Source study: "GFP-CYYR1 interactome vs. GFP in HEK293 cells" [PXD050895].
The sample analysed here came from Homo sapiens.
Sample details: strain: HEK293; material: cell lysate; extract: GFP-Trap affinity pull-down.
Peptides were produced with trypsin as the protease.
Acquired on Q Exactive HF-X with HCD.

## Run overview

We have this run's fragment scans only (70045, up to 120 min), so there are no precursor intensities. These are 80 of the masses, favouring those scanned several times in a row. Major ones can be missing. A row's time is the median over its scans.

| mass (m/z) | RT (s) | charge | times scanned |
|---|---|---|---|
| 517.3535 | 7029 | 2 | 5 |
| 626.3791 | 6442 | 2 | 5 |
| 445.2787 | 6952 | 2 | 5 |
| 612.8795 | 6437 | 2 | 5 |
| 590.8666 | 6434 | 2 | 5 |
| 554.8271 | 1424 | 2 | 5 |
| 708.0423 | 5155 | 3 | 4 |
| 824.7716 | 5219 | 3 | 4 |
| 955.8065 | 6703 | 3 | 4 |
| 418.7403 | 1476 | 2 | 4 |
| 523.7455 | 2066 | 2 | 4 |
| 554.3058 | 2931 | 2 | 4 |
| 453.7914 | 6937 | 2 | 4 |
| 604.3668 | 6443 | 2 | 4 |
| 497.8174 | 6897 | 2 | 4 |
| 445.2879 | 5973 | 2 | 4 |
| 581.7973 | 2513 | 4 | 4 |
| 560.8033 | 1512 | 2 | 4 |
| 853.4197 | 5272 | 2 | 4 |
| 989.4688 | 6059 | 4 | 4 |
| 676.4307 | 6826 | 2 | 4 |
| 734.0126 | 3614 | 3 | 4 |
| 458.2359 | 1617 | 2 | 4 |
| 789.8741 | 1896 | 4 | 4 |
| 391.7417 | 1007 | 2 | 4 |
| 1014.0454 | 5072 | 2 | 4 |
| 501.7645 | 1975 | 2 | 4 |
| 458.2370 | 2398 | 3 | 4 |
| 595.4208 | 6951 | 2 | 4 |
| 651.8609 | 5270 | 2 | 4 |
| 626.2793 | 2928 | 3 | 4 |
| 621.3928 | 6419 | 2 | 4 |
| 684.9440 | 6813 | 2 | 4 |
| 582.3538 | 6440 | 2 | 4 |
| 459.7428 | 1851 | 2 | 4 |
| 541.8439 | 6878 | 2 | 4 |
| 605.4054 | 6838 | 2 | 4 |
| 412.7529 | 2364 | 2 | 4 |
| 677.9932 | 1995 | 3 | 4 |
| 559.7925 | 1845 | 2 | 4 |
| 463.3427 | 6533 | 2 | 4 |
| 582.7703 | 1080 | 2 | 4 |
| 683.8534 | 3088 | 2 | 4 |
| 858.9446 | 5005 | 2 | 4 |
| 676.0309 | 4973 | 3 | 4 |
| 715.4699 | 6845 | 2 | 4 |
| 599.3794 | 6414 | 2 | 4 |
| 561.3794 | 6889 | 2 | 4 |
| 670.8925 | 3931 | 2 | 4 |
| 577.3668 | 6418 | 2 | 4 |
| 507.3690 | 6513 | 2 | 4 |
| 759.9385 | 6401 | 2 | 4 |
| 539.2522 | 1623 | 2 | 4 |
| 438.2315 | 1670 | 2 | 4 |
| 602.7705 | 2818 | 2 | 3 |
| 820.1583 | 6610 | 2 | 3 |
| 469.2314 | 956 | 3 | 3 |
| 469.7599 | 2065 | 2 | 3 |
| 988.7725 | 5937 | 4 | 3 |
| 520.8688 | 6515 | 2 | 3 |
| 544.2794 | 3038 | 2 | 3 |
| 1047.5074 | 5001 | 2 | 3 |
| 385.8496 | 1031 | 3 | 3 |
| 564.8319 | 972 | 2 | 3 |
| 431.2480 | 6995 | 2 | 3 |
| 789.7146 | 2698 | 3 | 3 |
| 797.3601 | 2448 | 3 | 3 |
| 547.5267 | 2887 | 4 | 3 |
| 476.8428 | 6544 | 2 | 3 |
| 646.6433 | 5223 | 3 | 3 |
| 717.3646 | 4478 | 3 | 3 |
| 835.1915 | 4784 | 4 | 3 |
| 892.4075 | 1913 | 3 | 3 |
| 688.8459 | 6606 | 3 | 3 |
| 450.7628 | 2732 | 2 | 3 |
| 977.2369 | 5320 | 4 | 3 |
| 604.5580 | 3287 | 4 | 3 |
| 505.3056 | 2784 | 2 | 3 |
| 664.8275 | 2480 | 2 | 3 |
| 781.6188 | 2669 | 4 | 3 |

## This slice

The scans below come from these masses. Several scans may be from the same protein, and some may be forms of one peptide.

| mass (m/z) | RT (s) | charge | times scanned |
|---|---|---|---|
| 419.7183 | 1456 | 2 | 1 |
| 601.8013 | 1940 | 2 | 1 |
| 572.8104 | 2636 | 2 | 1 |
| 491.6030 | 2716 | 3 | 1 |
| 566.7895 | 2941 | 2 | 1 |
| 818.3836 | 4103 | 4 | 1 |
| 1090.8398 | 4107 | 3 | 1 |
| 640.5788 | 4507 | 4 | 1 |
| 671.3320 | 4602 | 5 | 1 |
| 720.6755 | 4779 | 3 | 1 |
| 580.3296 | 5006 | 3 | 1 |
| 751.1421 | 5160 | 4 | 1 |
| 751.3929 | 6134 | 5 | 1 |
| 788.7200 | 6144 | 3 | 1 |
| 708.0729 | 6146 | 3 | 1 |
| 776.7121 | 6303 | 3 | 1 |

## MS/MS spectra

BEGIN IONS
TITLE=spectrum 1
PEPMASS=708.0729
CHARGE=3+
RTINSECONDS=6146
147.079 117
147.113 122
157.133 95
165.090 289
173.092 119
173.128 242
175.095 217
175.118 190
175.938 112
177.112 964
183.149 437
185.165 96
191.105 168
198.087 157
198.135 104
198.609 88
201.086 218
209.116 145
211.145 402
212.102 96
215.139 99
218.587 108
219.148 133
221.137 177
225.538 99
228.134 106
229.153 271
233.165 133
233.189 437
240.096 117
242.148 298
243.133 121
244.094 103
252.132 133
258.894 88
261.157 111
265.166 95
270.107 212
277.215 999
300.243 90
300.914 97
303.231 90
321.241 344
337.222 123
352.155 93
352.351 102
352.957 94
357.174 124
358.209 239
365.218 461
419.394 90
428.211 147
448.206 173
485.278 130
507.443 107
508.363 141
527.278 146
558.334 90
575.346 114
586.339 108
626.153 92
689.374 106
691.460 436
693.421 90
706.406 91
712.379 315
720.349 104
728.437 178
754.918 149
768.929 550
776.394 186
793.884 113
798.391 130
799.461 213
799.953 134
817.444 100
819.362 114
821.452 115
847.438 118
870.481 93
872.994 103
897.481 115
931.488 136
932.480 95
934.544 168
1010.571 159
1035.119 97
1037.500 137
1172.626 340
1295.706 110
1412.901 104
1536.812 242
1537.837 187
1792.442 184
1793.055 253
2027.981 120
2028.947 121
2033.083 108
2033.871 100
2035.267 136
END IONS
Ion assignments: 229.153 -> y2, 242.148 -> b2, 357.174 -> b3, 428.211 -> b4, 527.278 -> b5, 1172.626 -> b12, 712.379 -> b15^2+, 768.929 -> b16^2+, 817.444 -> b17^2+, 358.209 -> y3-H2O, 821.452 -> b9-H2O
Shortlist:
* LQDAVLGAAHPVPPGLPLFLP - high

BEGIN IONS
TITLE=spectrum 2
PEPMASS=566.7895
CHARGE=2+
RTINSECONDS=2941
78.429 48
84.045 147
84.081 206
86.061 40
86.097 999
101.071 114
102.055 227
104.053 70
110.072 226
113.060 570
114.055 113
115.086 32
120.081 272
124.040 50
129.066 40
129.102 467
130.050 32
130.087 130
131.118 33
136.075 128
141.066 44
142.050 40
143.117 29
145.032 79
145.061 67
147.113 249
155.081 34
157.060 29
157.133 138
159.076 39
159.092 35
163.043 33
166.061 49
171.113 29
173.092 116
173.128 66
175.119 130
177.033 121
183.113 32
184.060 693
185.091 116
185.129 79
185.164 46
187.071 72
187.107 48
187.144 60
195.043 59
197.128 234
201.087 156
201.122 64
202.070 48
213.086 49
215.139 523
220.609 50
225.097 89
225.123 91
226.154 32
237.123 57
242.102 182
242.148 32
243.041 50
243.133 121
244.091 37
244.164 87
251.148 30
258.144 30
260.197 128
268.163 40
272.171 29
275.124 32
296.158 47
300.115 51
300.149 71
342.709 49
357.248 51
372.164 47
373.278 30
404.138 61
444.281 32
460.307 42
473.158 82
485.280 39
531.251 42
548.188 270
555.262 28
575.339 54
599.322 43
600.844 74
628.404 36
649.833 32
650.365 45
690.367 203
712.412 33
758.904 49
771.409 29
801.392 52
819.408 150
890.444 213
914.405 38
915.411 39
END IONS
Ion assignments: 147.113 -> y1, 260.197 -> y2, 373.278 -> y3, 460.307 -> y4, 575.339 -> y5, 690.367 -> y6, 819.408 -> y7, 890.444 -> y8, 243.133 -> b2, 129.102 -> y1-H2O, 130.087 -> y1-NH3, 801.392 -> y7-H2O, 225.123 -> b2-H2O, 296.158 -> b3-H2O, 102.055 -> a1, 215.139 -> a2, 84.045 -> imm. E-H2O, 84.081 -> imm. K-NH3, 86.097 -> imm. L/I
Shortlist:
* ELAEDDSILK - very high

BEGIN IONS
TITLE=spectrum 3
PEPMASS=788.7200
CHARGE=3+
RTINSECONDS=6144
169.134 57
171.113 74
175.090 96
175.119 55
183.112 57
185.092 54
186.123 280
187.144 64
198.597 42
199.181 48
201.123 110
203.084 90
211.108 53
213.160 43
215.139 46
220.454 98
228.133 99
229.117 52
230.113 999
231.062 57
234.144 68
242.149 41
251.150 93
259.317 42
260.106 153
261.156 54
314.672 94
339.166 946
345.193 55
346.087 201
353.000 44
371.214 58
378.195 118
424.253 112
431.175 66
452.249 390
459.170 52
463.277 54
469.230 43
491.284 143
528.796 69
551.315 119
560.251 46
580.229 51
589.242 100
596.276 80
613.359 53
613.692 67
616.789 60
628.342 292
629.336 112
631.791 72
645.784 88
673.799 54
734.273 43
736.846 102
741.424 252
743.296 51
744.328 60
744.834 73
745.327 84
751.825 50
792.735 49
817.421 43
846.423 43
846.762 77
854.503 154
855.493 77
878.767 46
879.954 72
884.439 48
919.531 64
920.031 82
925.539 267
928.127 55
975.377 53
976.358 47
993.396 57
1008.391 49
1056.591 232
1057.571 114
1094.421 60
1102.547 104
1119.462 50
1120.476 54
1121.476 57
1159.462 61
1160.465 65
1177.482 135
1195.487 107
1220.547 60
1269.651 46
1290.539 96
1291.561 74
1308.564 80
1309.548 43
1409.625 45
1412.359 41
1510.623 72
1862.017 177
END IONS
Ion assignments: 234.144 -> y2, 378.195 -> y4, 491.284 -> y5, 628.342 -> y6, 314.672 -> y6^2+, 741.424 -> y7, 371.214 -> y7^2+, 854.503 -> y8, 925.539 -> y9, 463.277 -> y9^2+, 1056.591 -> y10, 528.796 -> y10^2+, 879.954 -> y16^2+, 231.062 -> b2, 346.087 -> b3, 459.170 -> b4, 743.296 -> b6, 993.396 -> b8, 1094.421 -> b9, 1195.487 -> b10, 1308.564 -> b11, 1510.623 -> b13, 975.377 -> b8-H2O, 1177.482 -> b10-H2O, 589.242 -> b10-H2O^2+, 1290.539 -> b11-H2O, 645.784 -> b11-H2O^2+, 431.175 -> a4
Shortlist:
* DDDLFHSYTTIMALIHLGSSK - very high

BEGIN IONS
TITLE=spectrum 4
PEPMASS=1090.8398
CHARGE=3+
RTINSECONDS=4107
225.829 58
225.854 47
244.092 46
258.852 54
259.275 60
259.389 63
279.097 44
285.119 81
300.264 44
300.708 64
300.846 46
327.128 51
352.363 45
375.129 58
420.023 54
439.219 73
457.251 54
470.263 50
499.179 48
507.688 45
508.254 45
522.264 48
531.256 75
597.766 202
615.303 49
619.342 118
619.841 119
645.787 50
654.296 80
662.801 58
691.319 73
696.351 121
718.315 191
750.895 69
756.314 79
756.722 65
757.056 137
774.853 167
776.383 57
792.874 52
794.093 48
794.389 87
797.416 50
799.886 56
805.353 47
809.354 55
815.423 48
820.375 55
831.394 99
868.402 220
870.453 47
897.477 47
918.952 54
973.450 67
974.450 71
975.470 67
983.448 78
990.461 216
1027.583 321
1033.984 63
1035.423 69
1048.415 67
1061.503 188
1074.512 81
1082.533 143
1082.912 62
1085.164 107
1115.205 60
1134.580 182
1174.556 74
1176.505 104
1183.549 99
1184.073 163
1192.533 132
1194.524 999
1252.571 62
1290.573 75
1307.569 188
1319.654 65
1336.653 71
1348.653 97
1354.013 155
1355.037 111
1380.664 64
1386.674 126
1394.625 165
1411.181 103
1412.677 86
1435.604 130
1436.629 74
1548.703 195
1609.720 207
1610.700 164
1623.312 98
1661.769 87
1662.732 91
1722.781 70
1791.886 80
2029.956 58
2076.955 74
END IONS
Ion assignments: 439.219 -> y3, 696.351 -> y5, 868.402 -> y7, 983.448 -> y8, 1194.524 -> y10, 597.766 -> y10^2+, 1394.625 -> y12, 1609.720 -> y14, 279.097 -> b2, 691.319 -> b5, 990.461 -> b8, 1061.503 -> b9, 531.256 -> b9^2+, 1192.533 -> b10, 1307.569 -> b11, 654.296 -> b11^2+, 1435.604 -> b12, 718.315 -> b12^2+, 1548.703 -> b13, 774.853 -> b13^2+, 1661.769 -> b14, 831.394 -> b14^2+, 1176.505 -> y10-H2O, 1290.573 -> y11-NH3, 973.450 -> b8-NH3, 645.787 -> b11-NH3^2+, 1085.164 -> p-NH3^3+, 244.092 -> DQ internal, 327.128 -> PND internal, 499.179 -> PNDGD internal, 974.450 -> b8-NH3 13C
Shortlist:
* DYQQREGIAMDQLLSQSLPNDGDEKYEK - very high

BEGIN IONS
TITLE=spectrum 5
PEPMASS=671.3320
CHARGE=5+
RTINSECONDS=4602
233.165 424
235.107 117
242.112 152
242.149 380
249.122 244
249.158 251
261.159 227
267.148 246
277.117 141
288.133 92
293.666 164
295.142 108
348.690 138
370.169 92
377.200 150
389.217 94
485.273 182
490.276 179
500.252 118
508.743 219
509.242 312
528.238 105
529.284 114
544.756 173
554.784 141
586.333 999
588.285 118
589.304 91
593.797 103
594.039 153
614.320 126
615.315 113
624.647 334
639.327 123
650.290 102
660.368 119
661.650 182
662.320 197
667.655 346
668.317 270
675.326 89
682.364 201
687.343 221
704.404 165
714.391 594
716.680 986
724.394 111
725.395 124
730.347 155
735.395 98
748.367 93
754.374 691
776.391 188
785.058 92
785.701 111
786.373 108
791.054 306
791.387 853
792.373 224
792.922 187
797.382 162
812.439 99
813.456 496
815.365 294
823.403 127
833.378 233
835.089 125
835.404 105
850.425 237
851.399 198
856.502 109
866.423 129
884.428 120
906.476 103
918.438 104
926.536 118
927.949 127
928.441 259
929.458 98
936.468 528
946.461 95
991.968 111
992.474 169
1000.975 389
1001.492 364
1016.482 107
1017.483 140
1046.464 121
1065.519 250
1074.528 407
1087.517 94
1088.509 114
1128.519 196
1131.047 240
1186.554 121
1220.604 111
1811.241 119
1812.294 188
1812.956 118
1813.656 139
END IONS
Ion assignments: 377.200 -> y3, 735.395 -> y6, 850.425 -> y7, 1220.604 -> y10, 724.394 -> y12^2+, 792.922 -> y13^2+, 936.468 -> y16^2+, 624.647 -> y16^3+, 1000.975 -> y17^2+, 667.655 -> y17^3+, 1074.528 -> y18^2+, 716.680 -> y18^3+, 1131.047 -> y19^2+, 754.374 -> y19^3+, 1065.519 -> y28^3+, 851.399 -> b9, 1017.483 -> b19^2+, 797.382 -> b22^3+, 835.089 -> b23^3+, 589.304 -> y5-H2O, 927.949 -> y16-NH3^2+, 991.968 -> y17-H2O^2+, 992.474 -> y17-NH3^2+, 242.112 -> b3-H2O, 528.238 -> b6-H2O, 833.378 -> b9-H2O, 946.461 -> b10-H2O, 1186.554 -> b22-H2O^2+, 389.217 -> FLQ internal, 485.273 -> KVEQ internal
Shortlist:
* GTTGTQASFLQLFEGDDHKVEQLDKMVTEK - high

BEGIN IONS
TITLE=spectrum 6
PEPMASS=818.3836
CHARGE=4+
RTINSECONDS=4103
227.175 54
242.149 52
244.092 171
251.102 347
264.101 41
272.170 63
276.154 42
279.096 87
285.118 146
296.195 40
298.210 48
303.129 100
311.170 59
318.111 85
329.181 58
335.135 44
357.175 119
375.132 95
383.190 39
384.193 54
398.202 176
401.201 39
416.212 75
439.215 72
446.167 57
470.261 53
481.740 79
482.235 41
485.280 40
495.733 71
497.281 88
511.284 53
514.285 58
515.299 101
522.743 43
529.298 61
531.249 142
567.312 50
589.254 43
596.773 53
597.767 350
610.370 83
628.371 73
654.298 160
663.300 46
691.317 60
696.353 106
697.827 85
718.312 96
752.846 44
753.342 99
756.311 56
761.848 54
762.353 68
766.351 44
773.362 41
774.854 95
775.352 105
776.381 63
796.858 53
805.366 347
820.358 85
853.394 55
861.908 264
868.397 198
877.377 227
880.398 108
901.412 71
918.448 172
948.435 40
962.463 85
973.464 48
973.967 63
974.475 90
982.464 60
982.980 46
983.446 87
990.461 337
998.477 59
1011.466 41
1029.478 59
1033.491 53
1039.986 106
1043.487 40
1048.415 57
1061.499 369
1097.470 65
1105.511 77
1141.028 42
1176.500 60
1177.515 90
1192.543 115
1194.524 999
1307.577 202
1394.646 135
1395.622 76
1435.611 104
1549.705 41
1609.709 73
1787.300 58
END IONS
Same neutral mass as scan 4, at another charge and at about the same time. Shared peaks include scan 4's y3, y5, y7, y8, y10, y10^2+, y12 and y14.
Ion assignments: 276.154 -> y2, 439.215 -> y3, 567.312 -> y4, 696.353 -> y5, 868.397 -> y7, 983.446 -> y8, 1097.470 -> y9, 1194.524 -> y10, 597.767 -> y10^2+, 1394.646 -> y12, 697.827 -> y12^2+, 761.848 -> y13^2+, 1609.709 -> y14, 805.366 -> y14^2+, 861.908 -> y15^2+, 918.448 -> y16^2+, 1039.986 -> y18^2+, 1105.511 -> y19^2+, 1141.028 -> y20^2+, 279.096 -> b2, 691.317 -> b5, 820.358 -> b6, 877.377 -> b7, 990.461 -> b8, 495.733 -> b8^2+, 1061.499 -> b9, 531.249 -> b9^2+, 1192.543 -> b10, 596.773 -> b10^2+, 1307.577 -> b11, 654.298 -> b11^2+, 1435.611 -> b12, 718.312 -> b12^2+, 774.854 -> b13^2+, 982.464 -> b17^2+, 1176.500 -> y10-H2O, 1177.515 -> y10-NH3, 589.254 -> y10-NH3^2+, 752.846 -> y13-H2O^2+, 753.342 -> y13-NH3^2+, 796.858 -> y14-NH3^2+, 853.394 -> y15-NH3^2+, 1043.487 -> b9-H2O, 522.743 -> b9-NH3^2+, 766.351 -> b13-NH3^2+, 973.464 -> b17-H2O^2+, 973.967 -> b17-NH3^2+, 251.102 -> a2, 962.463 -> a8, 227.175 -> LL internal, 242.149 -> QL internal, 244.092 -> DQ internal, 285.118 -> SQS-H2O internal, 303.129 -> SQS internal, 311.170 -> LSQ-H2O internal, 318.111 -> AMD internal, 329.181 -> LSQ internal, 357.175 -> DQL internal, 375.132 -> MDQ internal, 416.212 -> LSQS internal, 446.167 -> AMDQ internal, 470.261 -> DQLL internal, 762.353 -> y13^2+ 13C, 775.352 -> b13^2+ 13C, 974.475 -> b17-NH3^2+ 13C
Shortlist:
* DYQQREGIAMDQLLSQSLPNDGDEKYEK - very high

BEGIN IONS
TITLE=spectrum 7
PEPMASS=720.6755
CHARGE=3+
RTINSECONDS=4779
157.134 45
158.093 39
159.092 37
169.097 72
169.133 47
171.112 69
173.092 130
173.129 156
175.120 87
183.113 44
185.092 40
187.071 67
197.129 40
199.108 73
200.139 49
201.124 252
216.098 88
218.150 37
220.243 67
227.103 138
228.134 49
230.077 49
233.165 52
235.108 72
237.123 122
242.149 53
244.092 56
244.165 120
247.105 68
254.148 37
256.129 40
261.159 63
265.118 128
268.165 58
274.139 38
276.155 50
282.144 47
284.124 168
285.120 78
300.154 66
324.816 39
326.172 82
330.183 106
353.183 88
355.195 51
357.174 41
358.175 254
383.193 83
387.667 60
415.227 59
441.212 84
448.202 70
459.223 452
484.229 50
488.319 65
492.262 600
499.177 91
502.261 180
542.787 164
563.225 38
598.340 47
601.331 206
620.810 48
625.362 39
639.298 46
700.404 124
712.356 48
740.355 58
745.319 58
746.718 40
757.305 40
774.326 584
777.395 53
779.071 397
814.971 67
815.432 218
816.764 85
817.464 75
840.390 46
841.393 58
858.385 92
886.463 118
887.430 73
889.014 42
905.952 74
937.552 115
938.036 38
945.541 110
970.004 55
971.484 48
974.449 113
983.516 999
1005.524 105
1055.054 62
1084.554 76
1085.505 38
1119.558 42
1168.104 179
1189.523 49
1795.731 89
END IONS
Ion assignments: 276.155 -> y2, 448.202 -> y4, 563.225 -> y5, 774.326 -> y7, 387.667 -> y7^2+, 974.449 -> y9, 1189.523 -> y11, 187.071 -> b2, 300.154 -> b3, 745.319 -> b7, 971.484 -> b9, 757.305 -> y7-NH3, 282.144 -> b3-H2O, 353.183 -> b4-H2O, 484.229 -> b5-H2O, 840.390 -> b8-H2O
Shortlist:
* EGIAMDQLLSQSLPNDGDEK - high

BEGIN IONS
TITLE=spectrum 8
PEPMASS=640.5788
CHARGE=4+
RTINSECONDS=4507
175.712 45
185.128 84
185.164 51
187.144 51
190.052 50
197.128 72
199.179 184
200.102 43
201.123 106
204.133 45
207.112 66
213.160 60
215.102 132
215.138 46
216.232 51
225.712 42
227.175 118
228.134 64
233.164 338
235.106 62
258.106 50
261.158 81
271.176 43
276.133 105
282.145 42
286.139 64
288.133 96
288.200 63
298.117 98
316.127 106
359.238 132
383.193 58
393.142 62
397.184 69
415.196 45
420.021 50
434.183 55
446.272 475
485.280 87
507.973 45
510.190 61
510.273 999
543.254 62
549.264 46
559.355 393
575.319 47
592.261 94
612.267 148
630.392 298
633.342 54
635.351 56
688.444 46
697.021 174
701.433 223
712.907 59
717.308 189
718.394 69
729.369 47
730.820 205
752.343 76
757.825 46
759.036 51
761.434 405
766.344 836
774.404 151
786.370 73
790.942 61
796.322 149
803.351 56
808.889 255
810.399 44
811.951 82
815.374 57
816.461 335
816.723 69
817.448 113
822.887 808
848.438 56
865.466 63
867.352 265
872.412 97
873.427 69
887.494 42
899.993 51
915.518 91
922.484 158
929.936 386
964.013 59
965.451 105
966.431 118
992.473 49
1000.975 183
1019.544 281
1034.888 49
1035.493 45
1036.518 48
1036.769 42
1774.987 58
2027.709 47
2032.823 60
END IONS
Ion assignments: 288.200 -> y2, 359.238 -> y3, 446.272 -> y4, 559.355 -> y5, 630.392 -> y6, 701.433 -> y7, 816.461 -> y8, 915.518 -> y9, 612.267 -> b5, 730.820 -> b13^2+, 766.344 -> b14^2+, 822.887 -> b15^2+, 872.412 -> b16^2+, 929.936 -> b17^2+, 965.451 -> b18^2+, 1000.975 -> b19^2+, 271.176 -> y2-NH3, 757.825 -> b14-NH3^2+, 992.473 -> b19-NH3^2+, 258.106 -> GEA internal, 286.139 -> VDA internal
Shortlist:
* NRPEDYQGGRTGEAIVDAALSALR - high

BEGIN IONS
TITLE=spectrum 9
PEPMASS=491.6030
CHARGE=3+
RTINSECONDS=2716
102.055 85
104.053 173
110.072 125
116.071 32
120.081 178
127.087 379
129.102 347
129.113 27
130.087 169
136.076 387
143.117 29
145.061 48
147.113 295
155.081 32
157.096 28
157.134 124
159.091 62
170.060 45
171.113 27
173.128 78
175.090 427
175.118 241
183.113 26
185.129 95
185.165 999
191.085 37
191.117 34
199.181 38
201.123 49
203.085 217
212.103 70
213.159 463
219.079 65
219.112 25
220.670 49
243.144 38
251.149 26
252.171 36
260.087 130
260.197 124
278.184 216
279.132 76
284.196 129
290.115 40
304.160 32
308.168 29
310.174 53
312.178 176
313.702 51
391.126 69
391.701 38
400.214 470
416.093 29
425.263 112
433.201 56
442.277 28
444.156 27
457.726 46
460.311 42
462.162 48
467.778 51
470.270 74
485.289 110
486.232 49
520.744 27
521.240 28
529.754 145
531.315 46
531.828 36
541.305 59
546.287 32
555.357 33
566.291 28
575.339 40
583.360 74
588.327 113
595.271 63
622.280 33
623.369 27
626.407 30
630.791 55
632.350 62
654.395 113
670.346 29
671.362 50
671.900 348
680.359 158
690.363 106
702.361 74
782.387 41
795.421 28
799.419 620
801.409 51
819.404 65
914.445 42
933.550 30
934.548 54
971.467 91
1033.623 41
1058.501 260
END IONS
Relative to scan 2, this peptide measures about 340.22 Da heavier. The peaks in common include that scan's y1, y2, y4, y5, y6 and y7. Moved by the same mass: that scan's b2 to 583.360 (b5 here).
Ion assignments: 147.113 -> y1, 260.197 -> y2, 460.311 -> y4, 575.339 -> y5, 690.363 -> y6, 819.404 -> y7, 680.359 -> y12^2+, 185.129 -> b2, 470.270 -> b4, 583.360 -> b5, 654.395 -> b6, 129.102 -> y1-H2O, 130.087 -> y1-NH3, 801.409 -> y7-H2O, 671.362 -> y12-H2O^2+, 157.134 -> a2, 442.277 -> a4, 555.357 -> a5, 102.055 -> imm. E, 129.113 -> imm. R
Shortlist:
* IARELAEDDSILK - high

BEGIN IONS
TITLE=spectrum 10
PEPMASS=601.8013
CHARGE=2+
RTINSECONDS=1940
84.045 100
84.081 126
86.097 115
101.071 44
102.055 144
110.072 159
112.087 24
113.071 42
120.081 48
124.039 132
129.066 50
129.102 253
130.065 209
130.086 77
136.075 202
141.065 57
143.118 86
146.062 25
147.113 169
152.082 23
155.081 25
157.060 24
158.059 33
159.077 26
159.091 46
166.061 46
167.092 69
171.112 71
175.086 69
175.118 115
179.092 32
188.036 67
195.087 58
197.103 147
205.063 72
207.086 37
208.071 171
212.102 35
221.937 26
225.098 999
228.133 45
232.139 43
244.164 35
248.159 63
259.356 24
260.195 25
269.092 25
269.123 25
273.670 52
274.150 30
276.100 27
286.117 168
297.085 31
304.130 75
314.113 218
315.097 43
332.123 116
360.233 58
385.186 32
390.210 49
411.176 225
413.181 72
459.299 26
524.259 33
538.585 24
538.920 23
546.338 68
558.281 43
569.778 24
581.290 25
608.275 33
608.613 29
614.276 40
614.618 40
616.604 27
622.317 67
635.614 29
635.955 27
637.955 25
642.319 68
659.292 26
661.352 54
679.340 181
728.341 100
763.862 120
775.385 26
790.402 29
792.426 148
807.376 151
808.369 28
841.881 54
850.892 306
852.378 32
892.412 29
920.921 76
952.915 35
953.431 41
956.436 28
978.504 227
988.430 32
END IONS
Ion assignments: 147.113 -> y1, 248.159 -> y2, 622.317 -> y5, 679.340 -> y6, 792.426 -> y7, 978.504 -> y8, 558.281 -> y9^2+, 225.098 -> b2, 411.176 -> b3, 524.259 -> b4, 129.102 -> y1-H2O, 130.086 -> y1-NH3, 207.086 -> b2-H2O, 197.103 -> a2, 269.123 -> GPN internal, 84.081 -> imm. K-NH3, 86.097 -> imm. L/I, 110.072 -> imm. H, 136.075 -> imm. Y, 159.091 -> imm. W
Shortlist:
* SHWLGPNYTK - very high

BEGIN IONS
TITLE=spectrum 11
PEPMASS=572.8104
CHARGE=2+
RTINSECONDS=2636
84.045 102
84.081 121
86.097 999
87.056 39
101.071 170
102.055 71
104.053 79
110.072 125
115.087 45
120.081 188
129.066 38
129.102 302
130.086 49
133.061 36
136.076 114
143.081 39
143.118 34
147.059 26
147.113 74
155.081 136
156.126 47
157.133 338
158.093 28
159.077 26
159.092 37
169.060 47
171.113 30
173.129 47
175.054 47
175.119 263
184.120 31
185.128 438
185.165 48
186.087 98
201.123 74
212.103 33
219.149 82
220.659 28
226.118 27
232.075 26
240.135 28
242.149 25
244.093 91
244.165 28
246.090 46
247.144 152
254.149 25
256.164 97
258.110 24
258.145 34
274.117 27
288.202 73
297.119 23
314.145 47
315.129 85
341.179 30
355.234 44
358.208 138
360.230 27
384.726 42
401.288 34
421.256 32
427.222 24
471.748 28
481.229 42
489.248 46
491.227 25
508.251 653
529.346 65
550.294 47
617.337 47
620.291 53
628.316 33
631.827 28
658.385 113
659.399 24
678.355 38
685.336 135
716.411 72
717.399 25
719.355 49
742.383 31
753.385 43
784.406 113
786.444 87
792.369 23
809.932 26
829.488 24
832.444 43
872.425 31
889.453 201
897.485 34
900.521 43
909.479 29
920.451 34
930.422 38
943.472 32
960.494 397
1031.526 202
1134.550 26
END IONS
Ion assignments: 175.119 -> y1, 288.202 -> y2, 401.288 -> y3, 529.346 -> y4, 658.385 -> y5, 786.444 -> y6, 889.453 -> y7, 960.494 -> y8, 1031.526 -> y9, 185.128 -> b2, 256.164 -> b3, 158.093 -> y1-NH3, 384.726 -> y6-H2O^2+, 872.425 -> y7-NH3, 943.472 -> y8-NH3, 471.748 -> y8-H2O^2+, 157.133 -> a2, 246.090 -> AAC internal, 355.234 -> QIL internal, 84.045 -> imm. E-H2O, 86.097 -> imm. L/I, 101.071 -> imm. Q, 102.055 -> imm. E
Shortlist:
* IAACQEQILR - very high
Likely co-fragmented peptide: PGVTVKDVNQQEFVR/3 at m/z 572.64, with 155.081 -> b2, 254.149 -> b3, 421.256 -> y3, 550.294 -> y4, 678.355 -> y5, 920.451 -> y7, 1134.550 -> y9

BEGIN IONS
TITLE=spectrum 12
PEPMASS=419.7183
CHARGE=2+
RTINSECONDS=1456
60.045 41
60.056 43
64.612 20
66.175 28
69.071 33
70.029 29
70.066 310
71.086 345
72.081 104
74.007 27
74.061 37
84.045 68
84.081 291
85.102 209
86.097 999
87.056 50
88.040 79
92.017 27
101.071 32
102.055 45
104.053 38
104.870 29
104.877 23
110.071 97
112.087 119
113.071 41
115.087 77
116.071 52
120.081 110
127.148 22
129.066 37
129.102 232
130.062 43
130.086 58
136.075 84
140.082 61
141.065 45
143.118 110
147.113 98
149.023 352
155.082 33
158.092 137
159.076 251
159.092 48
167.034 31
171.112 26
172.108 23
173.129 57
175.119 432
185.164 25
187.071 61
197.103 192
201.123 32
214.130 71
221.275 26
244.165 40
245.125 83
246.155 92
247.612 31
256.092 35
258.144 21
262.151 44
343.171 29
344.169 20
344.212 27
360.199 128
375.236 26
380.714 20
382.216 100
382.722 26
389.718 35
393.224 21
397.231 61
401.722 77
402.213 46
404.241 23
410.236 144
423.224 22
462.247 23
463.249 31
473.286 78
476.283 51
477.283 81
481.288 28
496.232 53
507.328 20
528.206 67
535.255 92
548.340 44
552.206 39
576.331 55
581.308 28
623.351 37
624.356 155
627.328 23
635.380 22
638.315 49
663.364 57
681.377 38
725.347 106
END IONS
Ion assignments: 147.113 -> y1, 423.224 -> y3, 638.315 -> y5, 725.347 -> y6, 201.123 -> b2, 129.102 -> y1-H2O, 130.086 -> y1-NH3, 258.144 -> y2-H2O, 173.129 -> a2, 60.045 -> imm. S, 84.045 -> imm. E-H2O, 84.081 -> imm. K-NH3, 86.097 -> imm. L/I, 101.071 -> imm. Q, 102.055 -> imm. E, 120.081 -> imm. F
Shortlist:
* ISSQFEK - very low

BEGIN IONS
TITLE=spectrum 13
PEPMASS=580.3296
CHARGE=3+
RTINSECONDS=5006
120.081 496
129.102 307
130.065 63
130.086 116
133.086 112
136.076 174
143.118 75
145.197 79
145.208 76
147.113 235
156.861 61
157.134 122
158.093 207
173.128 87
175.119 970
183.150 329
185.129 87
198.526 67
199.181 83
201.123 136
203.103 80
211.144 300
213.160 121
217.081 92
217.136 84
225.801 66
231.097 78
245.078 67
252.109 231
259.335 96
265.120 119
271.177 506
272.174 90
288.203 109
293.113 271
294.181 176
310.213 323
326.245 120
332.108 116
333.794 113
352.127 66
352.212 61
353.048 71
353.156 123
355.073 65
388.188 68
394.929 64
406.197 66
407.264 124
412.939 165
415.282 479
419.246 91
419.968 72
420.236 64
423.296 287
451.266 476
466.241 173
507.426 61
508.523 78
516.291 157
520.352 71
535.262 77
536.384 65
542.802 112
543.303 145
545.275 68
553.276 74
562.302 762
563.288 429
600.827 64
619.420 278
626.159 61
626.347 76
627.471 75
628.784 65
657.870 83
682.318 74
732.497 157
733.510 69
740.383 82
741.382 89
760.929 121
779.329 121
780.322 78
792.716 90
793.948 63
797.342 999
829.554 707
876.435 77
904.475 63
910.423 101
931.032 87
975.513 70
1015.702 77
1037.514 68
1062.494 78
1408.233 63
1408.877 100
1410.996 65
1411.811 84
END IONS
Ion assignments: 147.113 -> y1, 294.181 -> y2, 407.264 -> y3, 520.352 -> y4, 619.420 -> y5, 310.213 -> y5^2+, 732.497 -> y6, 829.554 -> y7, 415.282 -> y7^2+, 252.109 -> b2, 353.156 -> b3, 466.241 -> b4, 553.276 -> b5, 682.318 -> b6, 797.342 -> b7, 910.423 -> b8, 129.102 -> y1-H2O, 130.086 -> y1-NH3, 535.262 -> b5-H2O, 779.329 -> b7-H2O, 780.322 -> b7-NH3, 326.245 -> IVI internal, 332.108 -> SED internal, 423.296 -> IPIV internal, 536.384 -> PIVII internal, 120.081 -> imm. F
Shortlist:
* HNTLSEDIPIVIIFK - very high

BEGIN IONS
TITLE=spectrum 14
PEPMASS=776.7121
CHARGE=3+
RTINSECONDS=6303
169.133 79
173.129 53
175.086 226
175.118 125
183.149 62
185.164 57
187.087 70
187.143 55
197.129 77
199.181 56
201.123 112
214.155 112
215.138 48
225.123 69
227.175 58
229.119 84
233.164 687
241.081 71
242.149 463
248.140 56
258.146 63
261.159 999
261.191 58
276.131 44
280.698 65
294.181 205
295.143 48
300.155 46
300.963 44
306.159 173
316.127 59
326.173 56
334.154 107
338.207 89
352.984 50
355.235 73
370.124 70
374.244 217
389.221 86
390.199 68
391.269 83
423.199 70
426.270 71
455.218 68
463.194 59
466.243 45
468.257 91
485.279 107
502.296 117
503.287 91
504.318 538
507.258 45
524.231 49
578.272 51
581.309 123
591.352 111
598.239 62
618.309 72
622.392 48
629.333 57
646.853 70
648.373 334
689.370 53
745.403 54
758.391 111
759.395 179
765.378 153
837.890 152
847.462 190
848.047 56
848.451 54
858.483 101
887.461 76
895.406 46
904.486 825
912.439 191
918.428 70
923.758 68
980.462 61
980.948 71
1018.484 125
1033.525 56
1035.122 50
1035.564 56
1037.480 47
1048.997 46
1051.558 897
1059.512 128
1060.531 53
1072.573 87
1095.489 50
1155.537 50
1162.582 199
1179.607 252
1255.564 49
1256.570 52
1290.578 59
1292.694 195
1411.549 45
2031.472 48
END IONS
Ion assignments: 390.199 -> y3, 503.287 -> y4, 618.309 -> y5, 765.378 -> y6, 912.439 -> y7, 1059.512 -> y8, 1290.578 -> y10, 242.149 -> b2, 355.235 -> b3, 426.270 -> b4, 622.392 -> b6, 258.146 -> y2-H2O, 187.087 -> y3-NH3^2+, 225.123 -> b2-NH3, 338.207 -> b3-NH3, 214.155 -> a2
Shortlist:
* QILAPVEESACQFFFDLNEK - very high

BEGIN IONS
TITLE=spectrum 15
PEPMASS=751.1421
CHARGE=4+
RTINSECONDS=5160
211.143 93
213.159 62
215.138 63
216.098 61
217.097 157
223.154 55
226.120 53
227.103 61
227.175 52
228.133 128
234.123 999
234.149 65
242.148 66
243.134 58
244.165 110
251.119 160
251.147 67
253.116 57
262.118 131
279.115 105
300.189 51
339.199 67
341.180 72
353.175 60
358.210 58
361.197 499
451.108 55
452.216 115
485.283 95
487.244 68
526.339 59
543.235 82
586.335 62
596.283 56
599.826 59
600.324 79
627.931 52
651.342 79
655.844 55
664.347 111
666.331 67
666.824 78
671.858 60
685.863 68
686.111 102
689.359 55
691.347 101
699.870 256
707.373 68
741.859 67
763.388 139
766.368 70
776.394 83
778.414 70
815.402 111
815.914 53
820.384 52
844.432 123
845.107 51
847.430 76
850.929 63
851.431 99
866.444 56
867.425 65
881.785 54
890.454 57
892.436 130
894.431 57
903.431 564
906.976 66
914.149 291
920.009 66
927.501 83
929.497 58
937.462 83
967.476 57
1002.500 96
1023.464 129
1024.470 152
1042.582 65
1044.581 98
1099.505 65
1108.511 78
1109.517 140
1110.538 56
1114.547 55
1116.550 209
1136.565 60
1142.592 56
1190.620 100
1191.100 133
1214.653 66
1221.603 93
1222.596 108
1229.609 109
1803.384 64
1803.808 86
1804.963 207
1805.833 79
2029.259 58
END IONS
Ion assignments: 361.197 -> y2, 691.347 -> y5, 903.431 -> y7, 452.216 -> y7^2+, 1002.500 -> y8, 1116.550 -> y9, 1229.609 -> y10, 671.858 -> y11^2+, 707.373 -> y12^2+, 815.402 -> y14^2+, 850.929 -> y15^2+, 881.785 -> y23^3+, 914.149 -> y24^3+, 685.863 -> y24^4+, 262.118 -> b2, 600.324 -> b5, 651.342 -> b11^2+, 1099.505 -> y9-NH3, 763.388 -> y13-NH3^2+, 234.123 -> a2, 339.199 -> PLQ internal, 341.180 -> PDK internal, 358.210 -> FPL internal, 543.235 -> PDKSD internal, 686.111 -> y24^4+ 13C, 851.431 -> y15^2+ 13C
Shortlist:
* NFPLQFGREVLASEAILNVPDKSDWR - very high

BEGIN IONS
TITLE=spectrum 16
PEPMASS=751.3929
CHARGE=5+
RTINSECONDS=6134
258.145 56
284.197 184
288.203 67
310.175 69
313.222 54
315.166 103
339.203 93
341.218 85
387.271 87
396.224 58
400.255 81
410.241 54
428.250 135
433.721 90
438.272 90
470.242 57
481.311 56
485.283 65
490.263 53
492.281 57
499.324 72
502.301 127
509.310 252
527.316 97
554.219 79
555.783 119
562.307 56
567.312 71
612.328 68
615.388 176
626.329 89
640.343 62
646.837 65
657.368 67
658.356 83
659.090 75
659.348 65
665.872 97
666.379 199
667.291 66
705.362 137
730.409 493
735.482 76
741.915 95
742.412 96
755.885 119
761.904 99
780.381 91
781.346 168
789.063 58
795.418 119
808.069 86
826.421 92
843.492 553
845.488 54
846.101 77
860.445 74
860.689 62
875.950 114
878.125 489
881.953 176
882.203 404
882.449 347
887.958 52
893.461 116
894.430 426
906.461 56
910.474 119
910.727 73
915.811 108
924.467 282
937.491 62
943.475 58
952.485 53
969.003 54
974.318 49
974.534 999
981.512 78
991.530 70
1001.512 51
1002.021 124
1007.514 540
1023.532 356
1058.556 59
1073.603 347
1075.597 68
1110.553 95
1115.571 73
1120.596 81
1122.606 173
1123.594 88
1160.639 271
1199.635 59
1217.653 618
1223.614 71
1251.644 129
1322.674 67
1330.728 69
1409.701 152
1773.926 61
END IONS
Ion assignments: 310.175 -> y2, 438.272 -> y3, 567.312 -> y4, 666.379 -> y5, 795.418 -> y6, 924.467 -> y7, 1023.532 -> y8, 1122.606 -> y9, 1251.644 -> y10, 626.329 -> y10^2+, 1322.674 -> y11, 1409.701 -> y12, 705.362 -> y12^2+, 761.904 -> y13^2+, 826.421 -> y14^2+, 875.950 -> y15^2+, 969.003 -> y17^2+, 789.063 -> y20^3+, 808.069 -> y21^3+, 878.125 -> y23^3+, 915.811 -> y24^3+, 315.166 -> b4, 781.346 -> b8, 894.430 -> b9, 1007.514 -> b10, 1120.596 -> b11, 1217.653 -> b12, 1330.728 -> b13, 665.872 -> b13^2+, 1001.512 -> b19^2+, 1115.571 -> b21^2+, 910.474 -> b26^3+, 906.461 -> y7-H2O, 1199.635 -> b12-H2O, 943.475 -> b18-NH3^2+, 258.145 -> EK internal, 1002.021 -> b19^2+ 13C
Shortlist:
* GGLSDDHVLILPIGHYQSVVELSAEVVEEVEKYK via the M+1 peak - moderate
* GGLSDDHVLILPIGHYQ(deam)SVVELSAEVVEEVEKYK - very low

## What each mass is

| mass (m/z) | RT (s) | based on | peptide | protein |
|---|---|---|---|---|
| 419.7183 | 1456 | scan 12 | ISSQFEK (only a guess) | POLR3B, if the peptide is right |
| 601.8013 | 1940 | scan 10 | SHWLGPNYTK | AMPD2 |
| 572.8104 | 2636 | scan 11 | IAACQEQILR | PDCD2L |
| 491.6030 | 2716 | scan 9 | IARELAEDDSILK | ATP5ME |
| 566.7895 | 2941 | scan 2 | ELAEDDSILK | ATP5ME |
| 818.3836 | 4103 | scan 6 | DYQQREGIAMDQLLSQSLPNDGDEKYEK | PDCD2L |
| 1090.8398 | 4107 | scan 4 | DYQQREGIAMDQLLSQSLPNDGDEKYEK | PDCD2L |
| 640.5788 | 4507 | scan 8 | NRPEDYQGGRTGEAIVDAALSALR | PDIA6 |
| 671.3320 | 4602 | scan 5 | GTTGTQASFLQLFEGDDHKVEQLDKMVTEK | ADSL |
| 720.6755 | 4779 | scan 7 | EGIAMDQLLSQSLPNDGDEK | PDCD2L |
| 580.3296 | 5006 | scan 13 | HNTLSEDIPIVIIFK | POLR3B |
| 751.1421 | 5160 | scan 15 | NFPLQFGREVLASEAILNVPDKSDWR | CWF19L1 |
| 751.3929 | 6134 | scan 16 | GGLSDDHVLILPIGHYQSVVELSAEVVEEVEKYK via the M+1 peak (uncertain) | CWF19L1 |
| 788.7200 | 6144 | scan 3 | DDDLFHSYTTIMALIHLGSSK | FBXO22 |
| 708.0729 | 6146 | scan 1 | LQDAVLGAAHPVPPGLPLFLP | PDCD2L |
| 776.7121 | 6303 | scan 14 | QILAPVEESACQFFFDLNEK | CWF19L1 |

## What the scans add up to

- Scans 1, 4, 6, 7 and 11: 4 peptides of Programmed cell death protein 2-like (PDCD2L, Q9BRP1). These scans cover residues 167-187, 213-240 and 257-266 of its 358 residues.
- Scans 2 and 9: 2 peptides of ATP synthase F(0) complex subunit e, mitochondrial (ATP5ME, P56385). These scans cover residues 57-69 of its 69 residues.
- Scans 14, 15 and 16: 3 peptides of CWF19-like protein 1 (CWF19L1, Q69YN2). These scans cover residues 278-297, 356-389 and 484-509 of its 538 residues.